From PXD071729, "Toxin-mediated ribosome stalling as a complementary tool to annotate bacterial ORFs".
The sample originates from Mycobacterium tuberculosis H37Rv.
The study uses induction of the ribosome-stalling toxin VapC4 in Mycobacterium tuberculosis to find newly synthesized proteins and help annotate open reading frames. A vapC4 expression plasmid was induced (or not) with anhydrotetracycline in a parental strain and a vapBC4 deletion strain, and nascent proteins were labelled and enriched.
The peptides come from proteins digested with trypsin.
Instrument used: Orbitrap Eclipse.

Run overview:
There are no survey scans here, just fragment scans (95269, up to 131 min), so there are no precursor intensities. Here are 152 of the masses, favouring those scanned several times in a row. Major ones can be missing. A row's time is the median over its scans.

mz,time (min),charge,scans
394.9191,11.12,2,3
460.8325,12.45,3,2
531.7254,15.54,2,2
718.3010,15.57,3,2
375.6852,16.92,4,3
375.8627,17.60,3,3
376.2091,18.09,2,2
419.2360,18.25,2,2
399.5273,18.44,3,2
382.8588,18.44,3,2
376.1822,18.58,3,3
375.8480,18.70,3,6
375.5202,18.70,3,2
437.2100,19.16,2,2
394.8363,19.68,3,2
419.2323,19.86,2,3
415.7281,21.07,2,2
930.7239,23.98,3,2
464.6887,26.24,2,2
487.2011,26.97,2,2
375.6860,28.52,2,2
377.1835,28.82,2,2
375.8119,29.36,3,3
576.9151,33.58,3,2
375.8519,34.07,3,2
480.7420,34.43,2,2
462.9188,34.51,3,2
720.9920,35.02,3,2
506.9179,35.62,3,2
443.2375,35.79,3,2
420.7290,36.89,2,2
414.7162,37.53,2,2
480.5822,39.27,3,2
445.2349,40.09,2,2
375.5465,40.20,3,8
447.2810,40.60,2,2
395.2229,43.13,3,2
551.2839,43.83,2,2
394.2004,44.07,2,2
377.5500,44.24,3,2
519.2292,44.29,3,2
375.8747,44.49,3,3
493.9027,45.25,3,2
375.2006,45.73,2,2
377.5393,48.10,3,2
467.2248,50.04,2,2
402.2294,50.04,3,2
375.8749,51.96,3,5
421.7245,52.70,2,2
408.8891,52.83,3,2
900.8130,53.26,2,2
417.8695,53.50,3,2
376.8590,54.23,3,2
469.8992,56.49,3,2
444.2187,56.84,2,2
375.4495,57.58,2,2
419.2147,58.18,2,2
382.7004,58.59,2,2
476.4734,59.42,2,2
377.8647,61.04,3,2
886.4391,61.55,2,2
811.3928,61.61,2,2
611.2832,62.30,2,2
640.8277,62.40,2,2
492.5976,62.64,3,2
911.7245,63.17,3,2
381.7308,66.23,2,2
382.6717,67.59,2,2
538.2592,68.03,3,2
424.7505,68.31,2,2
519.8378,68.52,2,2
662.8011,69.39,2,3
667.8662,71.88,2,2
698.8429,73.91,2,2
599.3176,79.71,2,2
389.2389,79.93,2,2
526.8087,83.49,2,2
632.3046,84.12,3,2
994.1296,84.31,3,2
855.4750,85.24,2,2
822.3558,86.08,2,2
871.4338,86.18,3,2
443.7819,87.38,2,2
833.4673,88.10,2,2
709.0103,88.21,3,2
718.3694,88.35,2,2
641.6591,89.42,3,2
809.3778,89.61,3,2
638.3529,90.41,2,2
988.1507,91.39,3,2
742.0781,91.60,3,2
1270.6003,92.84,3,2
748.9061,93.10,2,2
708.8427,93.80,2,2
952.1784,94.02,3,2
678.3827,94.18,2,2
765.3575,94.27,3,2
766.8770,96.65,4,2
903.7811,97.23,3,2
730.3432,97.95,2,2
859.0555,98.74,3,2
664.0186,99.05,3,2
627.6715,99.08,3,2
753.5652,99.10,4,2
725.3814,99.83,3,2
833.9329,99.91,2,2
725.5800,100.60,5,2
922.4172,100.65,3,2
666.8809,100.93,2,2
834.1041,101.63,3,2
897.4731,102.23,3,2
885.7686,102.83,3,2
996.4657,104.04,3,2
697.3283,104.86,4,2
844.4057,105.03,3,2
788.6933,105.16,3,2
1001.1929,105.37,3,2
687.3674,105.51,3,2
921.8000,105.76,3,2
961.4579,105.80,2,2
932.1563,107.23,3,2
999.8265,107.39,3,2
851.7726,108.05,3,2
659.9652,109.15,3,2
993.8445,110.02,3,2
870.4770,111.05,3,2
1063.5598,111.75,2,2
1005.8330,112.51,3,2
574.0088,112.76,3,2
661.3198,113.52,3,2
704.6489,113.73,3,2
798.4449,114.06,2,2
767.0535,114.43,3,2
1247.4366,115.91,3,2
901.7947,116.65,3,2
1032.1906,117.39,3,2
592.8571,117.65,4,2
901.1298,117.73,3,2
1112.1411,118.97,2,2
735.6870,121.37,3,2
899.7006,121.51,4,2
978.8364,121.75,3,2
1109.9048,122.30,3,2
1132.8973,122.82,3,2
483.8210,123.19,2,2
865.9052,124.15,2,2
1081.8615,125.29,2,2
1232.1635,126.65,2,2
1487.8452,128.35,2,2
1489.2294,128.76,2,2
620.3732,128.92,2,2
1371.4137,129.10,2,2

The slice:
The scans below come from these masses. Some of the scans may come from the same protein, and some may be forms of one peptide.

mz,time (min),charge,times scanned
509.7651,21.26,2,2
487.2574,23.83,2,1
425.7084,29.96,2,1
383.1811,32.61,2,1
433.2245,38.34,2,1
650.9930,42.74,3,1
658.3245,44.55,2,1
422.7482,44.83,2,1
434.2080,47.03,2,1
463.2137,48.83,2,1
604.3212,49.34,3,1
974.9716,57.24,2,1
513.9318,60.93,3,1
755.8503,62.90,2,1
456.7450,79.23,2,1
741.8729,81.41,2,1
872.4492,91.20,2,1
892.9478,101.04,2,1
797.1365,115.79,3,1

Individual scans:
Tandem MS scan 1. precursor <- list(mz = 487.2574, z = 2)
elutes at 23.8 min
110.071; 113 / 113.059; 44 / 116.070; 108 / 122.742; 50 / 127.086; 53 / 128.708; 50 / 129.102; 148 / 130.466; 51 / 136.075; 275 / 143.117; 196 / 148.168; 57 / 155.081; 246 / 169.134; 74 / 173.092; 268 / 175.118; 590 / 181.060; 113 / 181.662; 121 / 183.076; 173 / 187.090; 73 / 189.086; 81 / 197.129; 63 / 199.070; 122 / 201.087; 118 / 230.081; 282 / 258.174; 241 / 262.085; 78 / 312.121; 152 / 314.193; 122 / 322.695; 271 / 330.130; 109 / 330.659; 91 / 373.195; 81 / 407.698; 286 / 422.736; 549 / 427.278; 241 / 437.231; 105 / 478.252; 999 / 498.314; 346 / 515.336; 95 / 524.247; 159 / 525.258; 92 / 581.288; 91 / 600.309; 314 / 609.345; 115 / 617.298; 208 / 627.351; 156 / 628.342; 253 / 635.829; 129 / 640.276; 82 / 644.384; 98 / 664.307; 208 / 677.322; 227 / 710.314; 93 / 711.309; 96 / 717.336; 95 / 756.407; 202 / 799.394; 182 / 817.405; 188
Peak annotations: 175.118 is y1; 515.336 is y4; 258.174 is y4++; 644.384 is y5; 322.695 is y5++; 422.736 is y7++; 201.087 is b2; 330.130 is b3; 799.394 is b7; 314.193 is y2-NH3; 427.278 is y3-NH3; 498.314 is y4-NH3; 627.351 is y5-NH3; 183.076 is b2-H2O; 312.121 is b3-H2O; 173.092 is a2; 478.252 is precursor-H2O++
Candidate: EAEEALRR (75%); or another sequence or form (25%)

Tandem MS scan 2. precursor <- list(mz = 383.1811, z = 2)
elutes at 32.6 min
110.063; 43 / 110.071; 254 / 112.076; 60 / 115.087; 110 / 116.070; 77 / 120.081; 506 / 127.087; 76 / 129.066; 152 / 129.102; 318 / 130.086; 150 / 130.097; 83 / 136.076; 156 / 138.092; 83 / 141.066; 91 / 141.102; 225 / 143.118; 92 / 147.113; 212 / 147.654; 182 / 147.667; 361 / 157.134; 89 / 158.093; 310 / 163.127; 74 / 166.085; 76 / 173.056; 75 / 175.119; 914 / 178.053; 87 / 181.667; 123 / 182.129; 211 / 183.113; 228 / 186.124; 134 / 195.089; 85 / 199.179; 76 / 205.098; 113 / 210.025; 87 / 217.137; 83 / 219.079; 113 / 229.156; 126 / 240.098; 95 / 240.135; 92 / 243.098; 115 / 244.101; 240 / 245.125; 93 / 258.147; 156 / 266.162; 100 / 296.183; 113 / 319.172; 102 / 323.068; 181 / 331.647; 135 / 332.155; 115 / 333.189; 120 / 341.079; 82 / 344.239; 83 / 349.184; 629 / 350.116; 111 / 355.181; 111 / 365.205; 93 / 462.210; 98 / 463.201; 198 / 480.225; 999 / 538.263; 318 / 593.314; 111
Peak annotations: 175.119 is y1; 349.184 is y3; 480.225 is y4; 593.314 is y5; 173.056 is b2; 158.093 is y1-NH3; 245.125 is y2-NH3; 332.155 is y3-NH3; 462.210 is y4-H2O; 463.201 is y4-NH3; 258.147 is a3
Candidate: DGLMSSR (90%)

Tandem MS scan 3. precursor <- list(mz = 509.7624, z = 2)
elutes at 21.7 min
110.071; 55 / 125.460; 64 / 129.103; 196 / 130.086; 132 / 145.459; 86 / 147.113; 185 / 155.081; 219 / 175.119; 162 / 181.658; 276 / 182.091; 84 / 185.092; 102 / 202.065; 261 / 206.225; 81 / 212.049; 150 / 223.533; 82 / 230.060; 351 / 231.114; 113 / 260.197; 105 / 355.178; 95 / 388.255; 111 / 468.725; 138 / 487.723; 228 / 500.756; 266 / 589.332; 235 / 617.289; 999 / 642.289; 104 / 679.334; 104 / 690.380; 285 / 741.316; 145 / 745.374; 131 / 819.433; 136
Peak annotations: 147.113 is y1; 260.197 is y2; 388.255 is y4; 589.332 is y6; 690.380 is y7; 819.433 is y8; 129.103 is y1-H2O; 130.086 is y1-NH3; 182.091 is b2-H2O; 741.316 is b8-H2O; 500.756 is precursor-H2O++
Candidate: QAETSNGALK (99%)

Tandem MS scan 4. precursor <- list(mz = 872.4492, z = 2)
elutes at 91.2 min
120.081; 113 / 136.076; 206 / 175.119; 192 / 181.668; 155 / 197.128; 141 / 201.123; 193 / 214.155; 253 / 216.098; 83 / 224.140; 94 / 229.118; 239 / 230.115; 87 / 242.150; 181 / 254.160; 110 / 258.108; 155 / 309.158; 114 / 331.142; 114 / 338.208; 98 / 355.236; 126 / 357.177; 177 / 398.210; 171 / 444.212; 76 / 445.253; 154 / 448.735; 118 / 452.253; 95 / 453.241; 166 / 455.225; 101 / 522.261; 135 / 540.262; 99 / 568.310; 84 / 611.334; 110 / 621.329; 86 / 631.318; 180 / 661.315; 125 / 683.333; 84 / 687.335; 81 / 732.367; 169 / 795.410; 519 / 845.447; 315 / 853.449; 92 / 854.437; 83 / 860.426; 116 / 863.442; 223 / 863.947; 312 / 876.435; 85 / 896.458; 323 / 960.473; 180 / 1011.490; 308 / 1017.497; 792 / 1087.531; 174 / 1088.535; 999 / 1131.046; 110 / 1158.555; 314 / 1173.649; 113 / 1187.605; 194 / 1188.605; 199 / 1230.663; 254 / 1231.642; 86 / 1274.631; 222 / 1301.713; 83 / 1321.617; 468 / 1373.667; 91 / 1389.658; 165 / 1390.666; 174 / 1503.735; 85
Peak annotations: 175.119 is y1; 445.253 is y4; 631.318 is y6; 732.367 is y7; 845.447 is y8; 960.473 is y9; 1017.497 is y10; 1088.535 is y11; 1187.605 is y12; 1274.631 is y13; 1389.658 is y14; 242.150 is b2; 355.236 is b3; 224.140 is b2-H2O; 338.208 is b3-NH3; 452.253 is b4-H2O; 453.241 is b4-NH3; 540.262 is b5-NH3; 214.155 is a2; 863.442 is precursor-H2O++; 258.108 is internal-GEA; 863.947 is precursor-H2O++ M+1; 1188.605 is y12 M+1; 1390.666 is y14 M+1
Candidate: QLLDSVAGDLTGEAAQR (99%)
Likely interfering peptide: VEQSPTQQLDAVYFDTPSHDLAR (3+), giving 229.118 is b2; 357.177 is b3; 444.212 is b4; 795.410 is y7; 896.458 is y8; 1011.490 is y9; 1158.555 is y10; 1321.617 is y11

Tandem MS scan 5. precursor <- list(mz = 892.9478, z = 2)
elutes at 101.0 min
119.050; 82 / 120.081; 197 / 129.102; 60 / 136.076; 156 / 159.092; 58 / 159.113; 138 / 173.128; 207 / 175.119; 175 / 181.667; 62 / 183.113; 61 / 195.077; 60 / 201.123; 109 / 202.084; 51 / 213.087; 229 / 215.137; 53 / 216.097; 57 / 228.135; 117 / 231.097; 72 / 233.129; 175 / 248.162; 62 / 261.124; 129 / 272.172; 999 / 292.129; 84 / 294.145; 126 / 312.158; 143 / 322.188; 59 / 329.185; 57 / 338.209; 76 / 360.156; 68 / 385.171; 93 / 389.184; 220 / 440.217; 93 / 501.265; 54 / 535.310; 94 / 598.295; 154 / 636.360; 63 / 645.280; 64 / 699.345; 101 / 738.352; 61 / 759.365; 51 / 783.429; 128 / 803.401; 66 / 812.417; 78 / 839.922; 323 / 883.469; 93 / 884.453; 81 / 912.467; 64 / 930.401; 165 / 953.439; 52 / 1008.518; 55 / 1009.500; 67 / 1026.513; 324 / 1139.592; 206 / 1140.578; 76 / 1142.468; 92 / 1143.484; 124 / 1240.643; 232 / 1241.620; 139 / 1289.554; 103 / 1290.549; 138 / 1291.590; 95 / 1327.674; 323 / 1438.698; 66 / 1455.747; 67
Peak annotations: 248.162 is y2; 535.310 is y5; 636.360 is y6; 783.429 is y7; 912.467 is y8; 1026.513 is y9; 1139.592 is y10; 1240.643 is y11; 1327.674 is y12; 1455.747 is y13; 231.097 is b2; 129.102 is y1-H2O; 1008.518 is y9-H2O; 1009.500 is y9-NH3; 1438.698 is y13-NH3; 213.087 is b2-H2O; 312.158 is b3-H2O; 440.217 is b4-H2O; 884.453 is precursor-NH3++; 329.185 is internal-TVQ; 120.081 is imm. F
Candidate: ETVQSTLNEFTSSLTK (99%)

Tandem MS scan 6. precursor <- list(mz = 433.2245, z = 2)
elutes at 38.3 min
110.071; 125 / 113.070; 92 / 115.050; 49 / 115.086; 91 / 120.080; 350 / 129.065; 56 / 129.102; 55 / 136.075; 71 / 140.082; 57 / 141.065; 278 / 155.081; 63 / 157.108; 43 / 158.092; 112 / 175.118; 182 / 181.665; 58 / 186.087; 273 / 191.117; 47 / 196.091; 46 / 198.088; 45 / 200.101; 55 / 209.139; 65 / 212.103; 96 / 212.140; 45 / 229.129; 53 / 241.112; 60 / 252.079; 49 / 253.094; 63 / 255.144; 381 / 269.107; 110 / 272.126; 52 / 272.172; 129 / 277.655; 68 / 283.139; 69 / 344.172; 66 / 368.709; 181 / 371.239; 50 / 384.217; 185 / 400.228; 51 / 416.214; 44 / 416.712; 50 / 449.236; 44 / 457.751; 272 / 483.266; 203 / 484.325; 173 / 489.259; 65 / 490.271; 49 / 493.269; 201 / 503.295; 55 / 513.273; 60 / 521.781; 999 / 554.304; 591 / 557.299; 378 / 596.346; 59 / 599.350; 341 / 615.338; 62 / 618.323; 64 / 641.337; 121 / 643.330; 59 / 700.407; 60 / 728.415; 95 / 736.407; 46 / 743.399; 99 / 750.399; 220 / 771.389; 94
Peak annotations: no ion series assigned
Candidate: no confident match

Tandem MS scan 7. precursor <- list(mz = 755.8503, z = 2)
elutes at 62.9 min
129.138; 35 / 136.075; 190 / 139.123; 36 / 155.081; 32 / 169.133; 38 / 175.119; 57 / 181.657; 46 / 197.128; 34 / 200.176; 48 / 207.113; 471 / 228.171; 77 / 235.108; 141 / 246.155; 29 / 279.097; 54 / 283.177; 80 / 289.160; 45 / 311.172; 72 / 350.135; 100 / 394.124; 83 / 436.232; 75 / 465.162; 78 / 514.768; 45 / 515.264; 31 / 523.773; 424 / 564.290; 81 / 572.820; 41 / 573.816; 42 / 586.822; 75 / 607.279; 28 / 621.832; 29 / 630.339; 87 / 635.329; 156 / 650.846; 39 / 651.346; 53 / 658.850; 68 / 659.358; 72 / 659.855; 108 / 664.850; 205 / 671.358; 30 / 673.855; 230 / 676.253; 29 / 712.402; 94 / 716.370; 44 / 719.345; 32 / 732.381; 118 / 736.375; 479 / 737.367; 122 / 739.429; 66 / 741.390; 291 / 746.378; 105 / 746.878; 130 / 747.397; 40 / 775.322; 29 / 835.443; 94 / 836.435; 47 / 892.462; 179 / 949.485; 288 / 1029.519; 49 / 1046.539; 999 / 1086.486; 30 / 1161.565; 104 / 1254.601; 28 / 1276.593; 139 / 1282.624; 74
Peak annotations: 175.119 is y1; 289.160 is y2; 436.232 is y3; 564.290 is y4; 635.329 is y5; 736.375 is y6; 835.443 is y7; 892.462 is y8; 949.485 is y9; 1046.539 is y10; 523.773 is y10++; 1161.565 is y11; 1276.593 is y12; 235.108 is b2; 350.135 is b3; 465.162 is b4; 676.253 is b7; 775.322 is b8; 719.345 is y6-NH3; 1029.519 is y10-NH3; 514.768 is y10-H2O++; 515.264 is y10-NH3++; 207.113 is a2; 155.081 is internal-PG; 279.097 is internal-YD; 311.172 is internal-PGGV; 394.124 is internal-YDD; 136.075 is imm. Y
Candidate: AYDDPGGVTAQFNR (99%)

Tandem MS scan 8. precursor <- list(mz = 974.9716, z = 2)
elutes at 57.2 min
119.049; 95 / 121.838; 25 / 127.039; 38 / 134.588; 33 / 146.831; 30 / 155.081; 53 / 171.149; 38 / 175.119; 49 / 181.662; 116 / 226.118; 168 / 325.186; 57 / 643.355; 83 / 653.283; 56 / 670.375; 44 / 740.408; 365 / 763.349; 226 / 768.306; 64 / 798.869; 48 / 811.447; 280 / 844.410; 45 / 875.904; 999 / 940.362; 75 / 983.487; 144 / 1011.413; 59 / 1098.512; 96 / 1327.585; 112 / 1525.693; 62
Peak annotations: 175.119 is y1; 643.355 is y6; 740.408 is y7; 811.447 is y8; 983.487 is y10; 1098.512 is y11; 1327.585 is y14; 1525.693 is y16; 763.349 is y16++; 798.869 is y17++; 875.904 is y19++; 171.149 is a2; 155.081 is internal-PG; 226.118 is internal-PGA; 325.186 is internal-VPGA
Candidate: VVPGAPTGGDDGDAPPGNSLR (99%)

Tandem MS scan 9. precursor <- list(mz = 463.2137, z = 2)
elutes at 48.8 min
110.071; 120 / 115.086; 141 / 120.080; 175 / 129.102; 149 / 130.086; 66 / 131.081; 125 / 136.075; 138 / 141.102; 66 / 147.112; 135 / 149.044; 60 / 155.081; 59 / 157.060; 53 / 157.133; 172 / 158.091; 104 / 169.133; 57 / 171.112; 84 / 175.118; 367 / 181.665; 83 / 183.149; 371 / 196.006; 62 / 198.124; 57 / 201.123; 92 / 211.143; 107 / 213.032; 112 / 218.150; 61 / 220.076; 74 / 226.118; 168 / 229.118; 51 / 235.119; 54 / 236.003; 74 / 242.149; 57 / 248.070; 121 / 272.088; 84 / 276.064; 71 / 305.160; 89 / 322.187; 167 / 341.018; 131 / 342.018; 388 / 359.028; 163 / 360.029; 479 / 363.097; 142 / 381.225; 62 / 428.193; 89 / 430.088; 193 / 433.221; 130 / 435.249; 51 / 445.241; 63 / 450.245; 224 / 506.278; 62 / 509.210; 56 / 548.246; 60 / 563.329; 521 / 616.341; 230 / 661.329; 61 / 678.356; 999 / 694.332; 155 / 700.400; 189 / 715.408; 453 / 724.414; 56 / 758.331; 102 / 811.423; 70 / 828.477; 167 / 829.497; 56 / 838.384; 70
Peak annotations: 175.118 is y1; 322.187 is y2; 450.245 is y3; 563.329 is y4; 678.356 is y5; 838.384 is y6; 248.070 is b2; 363.097 is b3; 158.091 is y1-NH3; 305.160 is y2-NH3; 433.221 is y3-NH3; 661.329 is y5-NH3; 220.076 is a2; 120.080 is imm. F
Candidate: SC[Carbamidomethyl]DLQFR (99%)

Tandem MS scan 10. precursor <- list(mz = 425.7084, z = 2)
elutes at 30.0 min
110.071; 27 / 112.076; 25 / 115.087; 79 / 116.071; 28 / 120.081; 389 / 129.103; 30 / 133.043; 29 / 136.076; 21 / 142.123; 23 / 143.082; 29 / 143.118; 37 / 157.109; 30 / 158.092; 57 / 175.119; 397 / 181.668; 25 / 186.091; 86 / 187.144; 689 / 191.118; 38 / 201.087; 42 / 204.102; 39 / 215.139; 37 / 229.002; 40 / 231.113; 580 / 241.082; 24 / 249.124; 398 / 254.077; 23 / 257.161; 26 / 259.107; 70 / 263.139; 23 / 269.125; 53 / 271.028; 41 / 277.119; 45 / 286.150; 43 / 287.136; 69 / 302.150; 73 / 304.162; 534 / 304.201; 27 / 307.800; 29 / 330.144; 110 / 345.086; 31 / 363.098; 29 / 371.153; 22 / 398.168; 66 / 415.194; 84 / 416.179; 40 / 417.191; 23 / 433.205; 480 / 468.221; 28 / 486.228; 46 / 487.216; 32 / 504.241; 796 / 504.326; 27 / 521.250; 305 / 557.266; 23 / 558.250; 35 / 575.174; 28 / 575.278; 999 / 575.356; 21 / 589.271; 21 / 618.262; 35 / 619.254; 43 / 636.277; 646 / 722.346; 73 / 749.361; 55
Peak annotations: 175.119 is y1; 521.250 is y4; 636.277 is y5; 749.361 is y6; 215.139 is b2; 157.109 is y1-H2O; 158.092 is y1-NH3; 257.161 is y2-NH3; 618.262 is y5-H2O; 619.254 is y5-NH3; 187.144 is a2; 345.086 is internal-DSC[Carbamidomethyl]-H2O; 363.098 is internal-DSC[Carbamidomethyl]; 133.043 is imm. C(cam)
Candidate: TLDSC[Carbamidomethyl]VR (99%)
Likely interfering peptide: EFAAEER (2+), giving 277.119 is b2; 304.162 is y2; 433.205 is y3; 504.241 is y4; 575.278 is y5; 722.346 is y6

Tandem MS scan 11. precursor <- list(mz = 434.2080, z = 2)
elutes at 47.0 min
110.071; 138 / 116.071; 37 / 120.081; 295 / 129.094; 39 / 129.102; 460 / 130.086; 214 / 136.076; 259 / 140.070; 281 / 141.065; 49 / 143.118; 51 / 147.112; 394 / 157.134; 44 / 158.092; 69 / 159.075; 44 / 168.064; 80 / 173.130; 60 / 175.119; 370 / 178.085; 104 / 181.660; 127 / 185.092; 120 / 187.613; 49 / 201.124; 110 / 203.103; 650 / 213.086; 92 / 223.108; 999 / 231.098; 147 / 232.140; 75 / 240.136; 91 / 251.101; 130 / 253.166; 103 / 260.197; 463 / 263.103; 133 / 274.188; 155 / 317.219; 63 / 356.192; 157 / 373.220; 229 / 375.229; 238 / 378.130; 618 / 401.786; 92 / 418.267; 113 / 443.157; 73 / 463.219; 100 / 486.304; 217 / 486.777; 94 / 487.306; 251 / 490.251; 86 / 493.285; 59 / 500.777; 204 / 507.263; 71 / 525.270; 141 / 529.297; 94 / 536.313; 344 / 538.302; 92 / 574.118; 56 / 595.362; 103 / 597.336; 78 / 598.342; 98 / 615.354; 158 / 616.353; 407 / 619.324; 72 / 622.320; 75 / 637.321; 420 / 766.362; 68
Peak annotations: 147.112 is y1; 260.197 is y2; 490.251 is y4; 637.321 is y5; 766.362 is y6; 231.098 is b2; 129.102 is y1-H2O; 130.086 is y1-NH3; 213.086 is b2-H2O; 203.103 is a2; 378.130 is internal-FDD; 120.081 is imm. F
Candidate: TEFDDIK (99%)

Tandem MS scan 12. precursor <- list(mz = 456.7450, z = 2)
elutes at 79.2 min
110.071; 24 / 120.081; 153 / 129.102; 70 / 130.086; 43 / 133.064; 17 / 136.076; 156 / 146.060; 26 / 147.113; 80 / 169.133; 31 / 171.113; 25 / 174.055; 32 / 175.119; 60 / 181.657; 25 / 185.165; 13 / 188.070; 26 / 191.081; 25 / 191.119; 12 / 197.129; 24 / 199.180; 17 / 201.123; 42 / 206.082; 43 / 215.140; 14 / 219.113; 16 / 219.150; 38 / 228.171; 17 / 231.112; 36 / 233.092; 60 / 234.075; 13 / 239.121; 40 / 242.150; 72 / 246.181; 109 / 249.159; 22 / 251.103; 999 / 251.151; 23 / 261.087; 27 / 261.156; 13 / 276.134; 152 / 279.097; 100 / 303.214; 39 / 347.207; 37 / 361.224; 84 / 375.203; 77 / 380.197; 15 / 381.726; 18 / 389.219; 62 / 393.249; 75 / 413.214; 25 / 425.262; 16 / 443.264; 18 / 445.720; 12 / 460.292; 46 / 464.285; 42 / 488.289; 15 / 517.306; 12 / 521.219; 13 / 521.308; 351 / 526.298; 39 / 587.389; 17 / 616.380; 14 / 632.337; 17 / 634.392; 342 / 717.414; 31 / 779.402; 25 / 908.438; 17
Peak annotations: 147.113 is y1; 246.181 is y2; 393.249 is y3; 464.285 is y4; 521.308 is y5; 261.156 is y5++; 634.392 is y6; 279.097 is b2; 129.102 is y1-H2O; 130.086 is y1-NH3; 228.171 is y2-H2O; 261.087 is b2-H2O; 251.103 is a2; 171.113 is internal-LG; 191.119 is internal-AF-CO; 219.113 is internal-AF; 242.150 is internal-LGA; 276.134 is internal-GAF; 375.203 is internal-GAFV; 389.219 is internal-LGAF; 120.081 is imm. F; 136.076 is imm. Y
Candidate: DYLGAFVK (99%)

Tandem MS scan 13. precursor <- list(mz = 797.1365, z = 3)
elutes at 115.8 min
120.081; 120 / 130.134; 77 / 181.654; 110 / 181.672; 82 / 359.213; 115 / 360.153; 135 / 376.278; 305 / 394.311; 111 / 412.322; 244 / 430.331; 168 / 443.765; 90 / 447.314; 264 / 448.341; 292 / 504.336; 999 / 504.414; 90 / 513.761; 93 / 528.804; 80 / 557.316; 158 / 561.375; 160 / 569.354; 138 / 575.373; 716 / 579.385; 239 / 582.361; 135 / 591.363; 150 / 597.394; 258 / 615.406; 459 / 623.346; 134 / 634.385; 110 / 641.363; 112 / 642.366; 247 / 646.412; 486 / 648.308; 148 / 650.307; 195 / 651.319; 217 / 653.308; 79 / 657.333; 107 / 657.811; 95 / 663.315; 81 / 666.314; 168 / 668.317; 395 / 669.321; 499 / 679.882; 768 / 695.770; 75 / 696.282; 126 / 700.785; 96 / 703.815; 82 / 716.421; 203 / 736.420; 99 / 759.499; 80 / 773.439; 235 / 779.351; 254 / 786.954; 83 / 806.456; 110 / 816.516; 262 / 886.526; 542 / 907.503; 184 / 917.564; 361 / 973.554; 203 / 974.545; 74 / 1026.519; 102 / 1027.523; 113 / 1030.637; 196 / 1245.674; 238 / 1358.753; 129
Peak annotations: no ion series assigned
Candidate: no reliable match

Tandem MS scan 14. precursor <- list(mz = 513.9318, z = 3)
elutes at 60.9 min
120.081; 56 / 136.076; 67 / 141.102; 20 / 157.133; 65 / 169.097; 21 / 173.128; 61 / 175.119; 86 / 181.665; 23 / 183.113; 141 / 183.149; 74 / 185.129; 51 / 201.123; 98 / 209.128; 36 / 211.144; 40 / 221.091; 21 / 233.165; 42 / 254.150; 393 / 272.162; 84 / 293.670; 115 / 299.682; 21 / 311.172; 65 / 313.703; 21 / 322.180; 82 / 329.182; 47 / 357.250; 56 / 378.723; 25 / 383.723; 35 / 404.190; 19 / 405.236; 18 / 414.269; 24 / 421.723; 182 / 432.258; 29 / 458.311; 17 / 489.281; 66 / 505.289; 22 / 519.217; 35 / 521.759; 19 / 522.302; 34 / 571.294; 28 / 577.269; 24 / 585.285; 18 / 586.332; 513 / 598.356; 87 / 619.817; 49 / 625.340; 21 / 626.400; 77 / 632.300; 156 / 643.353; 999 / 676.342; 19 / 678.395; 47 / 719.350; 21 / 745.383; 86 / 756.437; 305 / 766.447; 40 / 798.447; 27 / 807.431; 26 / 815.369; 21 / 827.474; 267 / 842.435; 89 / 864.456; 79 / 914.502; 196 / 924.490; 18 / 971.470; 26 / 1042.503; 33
Peak annotations: 175.119 is y1; 577.269 is y4; 676.342 is y5; 971.470 is y8; 1042.503 is y9; 521.759 is y9++; 571.294 is y10++; 619.817 is y11++; 625.340 is b7; 169.097 is b2-H2O
Candidate: VSNPVAGHTVWTDR selected as M+1 (85%); or another sequence or form (15%)

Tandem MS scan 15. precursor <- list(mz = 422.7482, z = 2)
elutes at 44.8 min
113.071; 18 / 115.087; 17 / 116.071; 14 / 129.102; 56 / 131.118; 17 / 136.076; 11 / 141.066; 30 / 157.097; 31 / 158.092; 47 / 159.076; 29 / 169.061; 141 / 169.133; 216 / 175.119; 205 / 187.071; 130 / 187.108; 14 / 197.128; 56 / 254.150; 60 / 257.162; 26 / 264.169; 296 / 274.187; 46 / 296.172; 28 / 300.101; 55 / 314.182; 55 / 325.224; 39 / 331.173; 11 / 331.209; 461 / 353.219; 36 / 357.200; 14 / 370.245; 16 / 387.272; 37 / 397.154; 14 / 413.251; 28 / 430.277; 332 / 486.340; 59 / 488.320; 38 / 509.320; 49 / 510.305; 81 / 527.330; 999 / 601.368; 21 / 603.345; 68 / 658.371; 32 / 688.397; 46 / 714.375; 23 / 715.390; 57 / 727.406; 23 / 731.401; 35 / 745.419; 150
Peak annotations: 175.119 is y1; 274.187 is y2; 387.272 is y3; 486.340 is y4; 601.368 is y5; 688.397 is y6; 745.419 is y7; 157.097 is b2; 158.092 is y1-NH3; 257.162 is y2-NH3; 370.245 is y3-NH3; 727.406 is y7-H2O; 129.102 is a2
Candidate: VGSDVLVR (99%)
Likely interfering peptide: EGMPVGVR (2+), giving 187.071 is b2; 331.209 is y3; 430.277 is y4; 527.330 is y5; 658.371 is y6; 715.390 is y7

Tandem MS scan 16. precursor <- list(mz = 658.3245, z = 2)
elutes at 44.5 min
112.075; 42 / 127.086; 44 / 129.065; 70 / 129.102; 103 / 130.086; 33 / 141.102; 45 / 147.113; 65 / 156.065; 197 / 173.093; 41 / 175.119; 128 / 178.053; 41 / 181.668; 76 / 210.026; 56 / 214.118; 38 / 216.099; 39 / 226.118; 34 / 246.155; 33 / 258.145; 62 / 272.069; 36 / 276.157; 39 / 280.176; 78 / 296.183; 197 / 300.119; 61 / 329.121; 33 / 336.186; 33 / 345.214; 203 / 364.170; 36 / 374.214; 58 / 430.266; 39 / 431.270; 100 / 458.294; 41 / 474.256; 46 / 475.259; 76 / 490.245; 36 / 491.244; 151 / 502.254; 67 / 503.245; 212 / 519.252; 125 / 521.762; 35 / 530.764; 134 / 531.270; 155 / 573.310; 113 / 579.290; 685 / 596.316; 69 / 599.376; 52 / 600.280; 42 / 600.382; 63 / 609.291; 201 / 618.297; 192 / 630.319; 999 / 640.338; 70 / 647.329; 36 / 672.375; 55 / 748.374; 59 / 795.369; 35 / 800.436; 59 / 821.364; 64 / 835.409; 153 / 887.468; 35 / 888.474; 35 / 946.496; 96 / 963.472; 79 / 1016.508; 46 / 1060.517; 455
Peak annotations: 175.119 is y1; 374.214 is y3; 647.329 is y5; 748.374 is y6; 835.409 is y7; 963.472 is y8; 1060.517 is y9; 530.764 is y9++; 579.290 is y10++; 521.762 is y9-H2O++; 531.270 is y9++ M+1
Candidate: TGPPQSTSWAQR (99%)

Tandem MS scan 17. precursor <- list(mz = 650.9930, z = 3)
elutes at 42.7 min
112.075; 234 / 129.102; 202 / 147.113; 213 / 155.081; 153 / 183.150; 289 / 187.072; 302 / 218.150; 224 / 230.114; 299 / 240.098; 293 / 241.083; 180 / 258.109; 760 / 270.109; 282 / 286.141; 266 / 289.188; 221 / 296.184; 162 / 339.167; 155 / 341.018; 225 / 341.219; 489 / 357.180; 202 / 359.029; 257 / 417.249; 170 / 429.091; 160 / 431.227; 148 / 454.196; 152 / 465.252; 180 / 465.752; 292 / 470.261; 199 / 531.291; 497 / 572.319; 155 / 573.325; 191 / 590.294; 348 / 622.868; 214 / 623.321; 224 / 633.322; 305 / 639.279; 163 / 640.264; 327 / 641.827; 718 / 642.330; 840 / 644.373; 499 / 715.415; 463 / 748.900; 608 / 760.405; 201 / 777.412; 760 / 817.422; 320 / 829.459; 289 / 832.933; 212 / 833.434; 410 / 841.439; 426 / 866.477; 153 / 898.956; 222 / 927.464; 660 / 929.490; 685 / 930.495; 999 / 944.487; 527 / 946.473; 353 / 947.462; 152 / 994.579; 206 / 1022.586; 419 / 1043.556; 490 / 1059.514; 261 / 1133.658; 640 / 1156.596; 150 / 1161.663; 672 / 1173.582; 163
Peak annotations: 1059.514 is y11; 748.900 is y15++; 777.412 is y16++; 841.439 is y17++; 898.956 is y18++; 927.464 is y19++; 155.081 is b2; 270.109 is b3; 832.933 is y17-NH3++; 833.434 is y17-NH3++ M+1
Candidate: PGDQGPLARPPASSEASTGR (90%)

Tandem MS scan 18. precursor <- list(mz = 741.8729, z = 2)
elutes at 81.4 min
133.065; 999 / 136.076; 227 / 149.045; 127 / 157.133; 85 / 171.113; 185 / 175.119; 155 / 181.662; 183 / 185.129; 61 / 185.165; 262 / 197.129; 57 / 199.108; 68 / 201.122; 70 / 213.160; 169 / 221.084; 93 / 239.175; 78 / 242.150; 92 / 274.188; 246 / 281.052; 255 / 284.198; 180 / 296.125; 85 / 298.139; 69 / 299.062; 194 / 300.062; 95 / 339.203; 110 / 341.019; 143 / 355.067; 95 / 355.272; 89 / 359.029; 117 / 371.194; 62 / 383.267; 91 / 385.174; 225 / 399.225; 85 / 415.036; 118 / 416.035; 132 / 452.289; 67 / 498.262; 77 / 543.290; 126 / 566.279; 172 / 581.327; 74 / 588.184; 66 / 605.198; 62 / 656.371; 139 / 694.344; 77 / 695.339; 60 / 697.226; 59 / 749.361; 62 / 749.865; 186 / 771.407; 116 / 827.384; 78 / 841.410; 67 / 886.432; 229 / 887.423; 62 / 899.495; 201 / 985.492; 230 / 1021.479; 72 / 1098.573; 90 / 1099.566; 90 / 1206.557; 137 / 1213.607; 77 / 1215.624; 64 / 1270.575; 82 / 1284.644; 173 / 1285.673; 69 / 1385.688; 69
Peak annotations: 175.119 is y1; 274.188 is y2; 543.290 is y5; 656.371 is y6; 771.407 is y7; 886.432 is y8; 985.492 is y9; 1098.573 is y10; 1213.607 is y11; 1284.644 is y12; 1385.688 is y13; 199.108 is b2; 385.174 is b4; 498.262 is b5; 827.384 is b8; 694.344 is b7-H2O; 171.113 is a2; 242.150 is a3; 399.225 is internal-ADLV
Candidate: PTADLVDDIGPDVR (99%)

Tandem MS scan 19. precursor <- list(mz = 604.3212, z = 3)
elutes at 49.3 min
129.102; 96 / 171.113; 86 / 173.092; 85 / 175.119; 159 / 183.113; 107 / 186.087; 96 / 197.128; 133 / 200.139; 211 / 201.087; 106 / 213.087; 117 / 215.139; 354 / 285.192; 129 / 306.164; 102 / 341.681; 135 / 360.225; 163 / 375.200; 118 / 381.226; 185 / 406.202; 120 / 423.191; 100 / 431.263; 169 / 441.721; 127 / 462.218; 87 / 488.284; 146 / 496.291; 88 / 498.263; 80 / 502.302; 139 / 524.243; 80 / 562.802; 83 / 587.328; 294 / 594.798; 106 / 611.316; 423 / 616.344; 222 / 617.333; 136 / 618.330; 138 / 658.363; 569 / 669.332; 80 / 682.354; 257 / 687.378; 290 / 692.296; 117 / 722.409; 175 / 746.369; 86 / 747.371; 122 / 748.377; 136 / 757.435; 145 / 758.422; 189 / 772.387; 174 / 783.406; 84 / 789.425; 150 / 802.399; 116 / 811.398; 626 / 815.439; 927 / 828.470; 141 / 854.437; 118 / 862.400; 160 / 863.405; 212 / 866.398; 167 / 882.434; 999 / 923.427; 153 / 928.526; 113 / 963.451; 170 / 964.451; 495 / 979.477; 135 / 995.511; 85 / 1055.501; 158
Peak annotations: no ion series assigned
Candidate: not identified
A peptide near this m/z would explain some peaks: AKIESENPDAVANVQAR (3+), giving 175.119 is y1; 200.139 is b2; 587.328 is y5; 658.363 is y6; 757.435 is y7; 772.387 is b7; 828.470 is y8; 1055.501 is b10

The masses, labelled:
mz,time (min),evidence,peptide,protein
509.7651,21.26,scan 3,QAETSNGALK,Probable PhiRv1 phage protein (O06614)
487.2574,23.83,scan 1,EAEEALRR (uncertain),"Probable PhiRv1 phage protein (O06614), if the peptide is right"
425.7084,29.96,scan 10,TLDSC[Carbamidomethyl]VR,Probable PhiRv1 phage protein (O06614)
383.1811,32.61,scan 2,DGLMSSR,Probable PhiRv1 phage protein (O06614)
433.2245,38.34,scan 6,unlabelled,-
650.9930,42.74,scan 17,PGDQGPLARPPASSEASTGR,Rv0479c
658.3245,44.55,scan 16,TGPPQSTSWAQR,Probable PhiRv1 phage protein (O06614)
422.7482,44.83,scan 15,VGSDVLVR,Probable PhiRv1 phage protein (O06614)
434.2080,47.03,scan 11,TEFDDIK,Probable PhiRv1 phage protein (O06614)
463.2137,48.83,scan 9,SC[Carbamidomethyl]DLQFR,rraA
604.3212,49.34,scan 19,unlabelled,-
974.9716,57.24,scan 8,VVPGAPTGGDDGDAPPGNSLR,Probable PhiRv1 phage protein (O06614)
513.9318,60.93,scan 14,VSNPVAGHTVWTDR selected as M+1,Probable PhiRv1 phage protein (O06614)
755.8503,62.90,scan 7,AYDDPGGVTAQFNR,egtD
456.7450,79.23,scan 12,DYLGAFVK,Probable PhiRv1 phage protein (O06614)
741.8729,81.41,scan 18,PTADLVDDIGPDVR,rraA
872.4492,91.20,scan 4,QLLDSVAGDLTGEAAQR,Probable PhiRv1 phage protein (O06614)
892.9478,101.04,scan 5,ETVQSTLNEFTSSLTK,Rv0479c
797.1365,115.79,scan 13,unlabelled,-

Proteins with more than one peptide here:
- Scans 2, 3, 4, 8, 10, 11, 12, 14, 15 and 16: 10 peptides of Probable PhiRv1 phage protein (Rv1576c, O06614). These scans cover residues 2-8, 21-37, 73-93, 99-112, 123-134, 143-150, 152-165, 366-375 and 454-461 of its 473 residues. Scan 1 may belong here too.
- Scans 5 and 17: 2 peptides of Uncharacterized protein Rv0479c (Rv0479c, P9WKV7). These scans cover residues 17-36 and 292-307 of its 348 residues.
- Scans 9 and 18: 2 peptides of Putative 4-hydroxy-4-methyl-2-oxoglutarate aldolase (rraA, P9WGY3). These scans cover residues 7-27 of its 157 residues.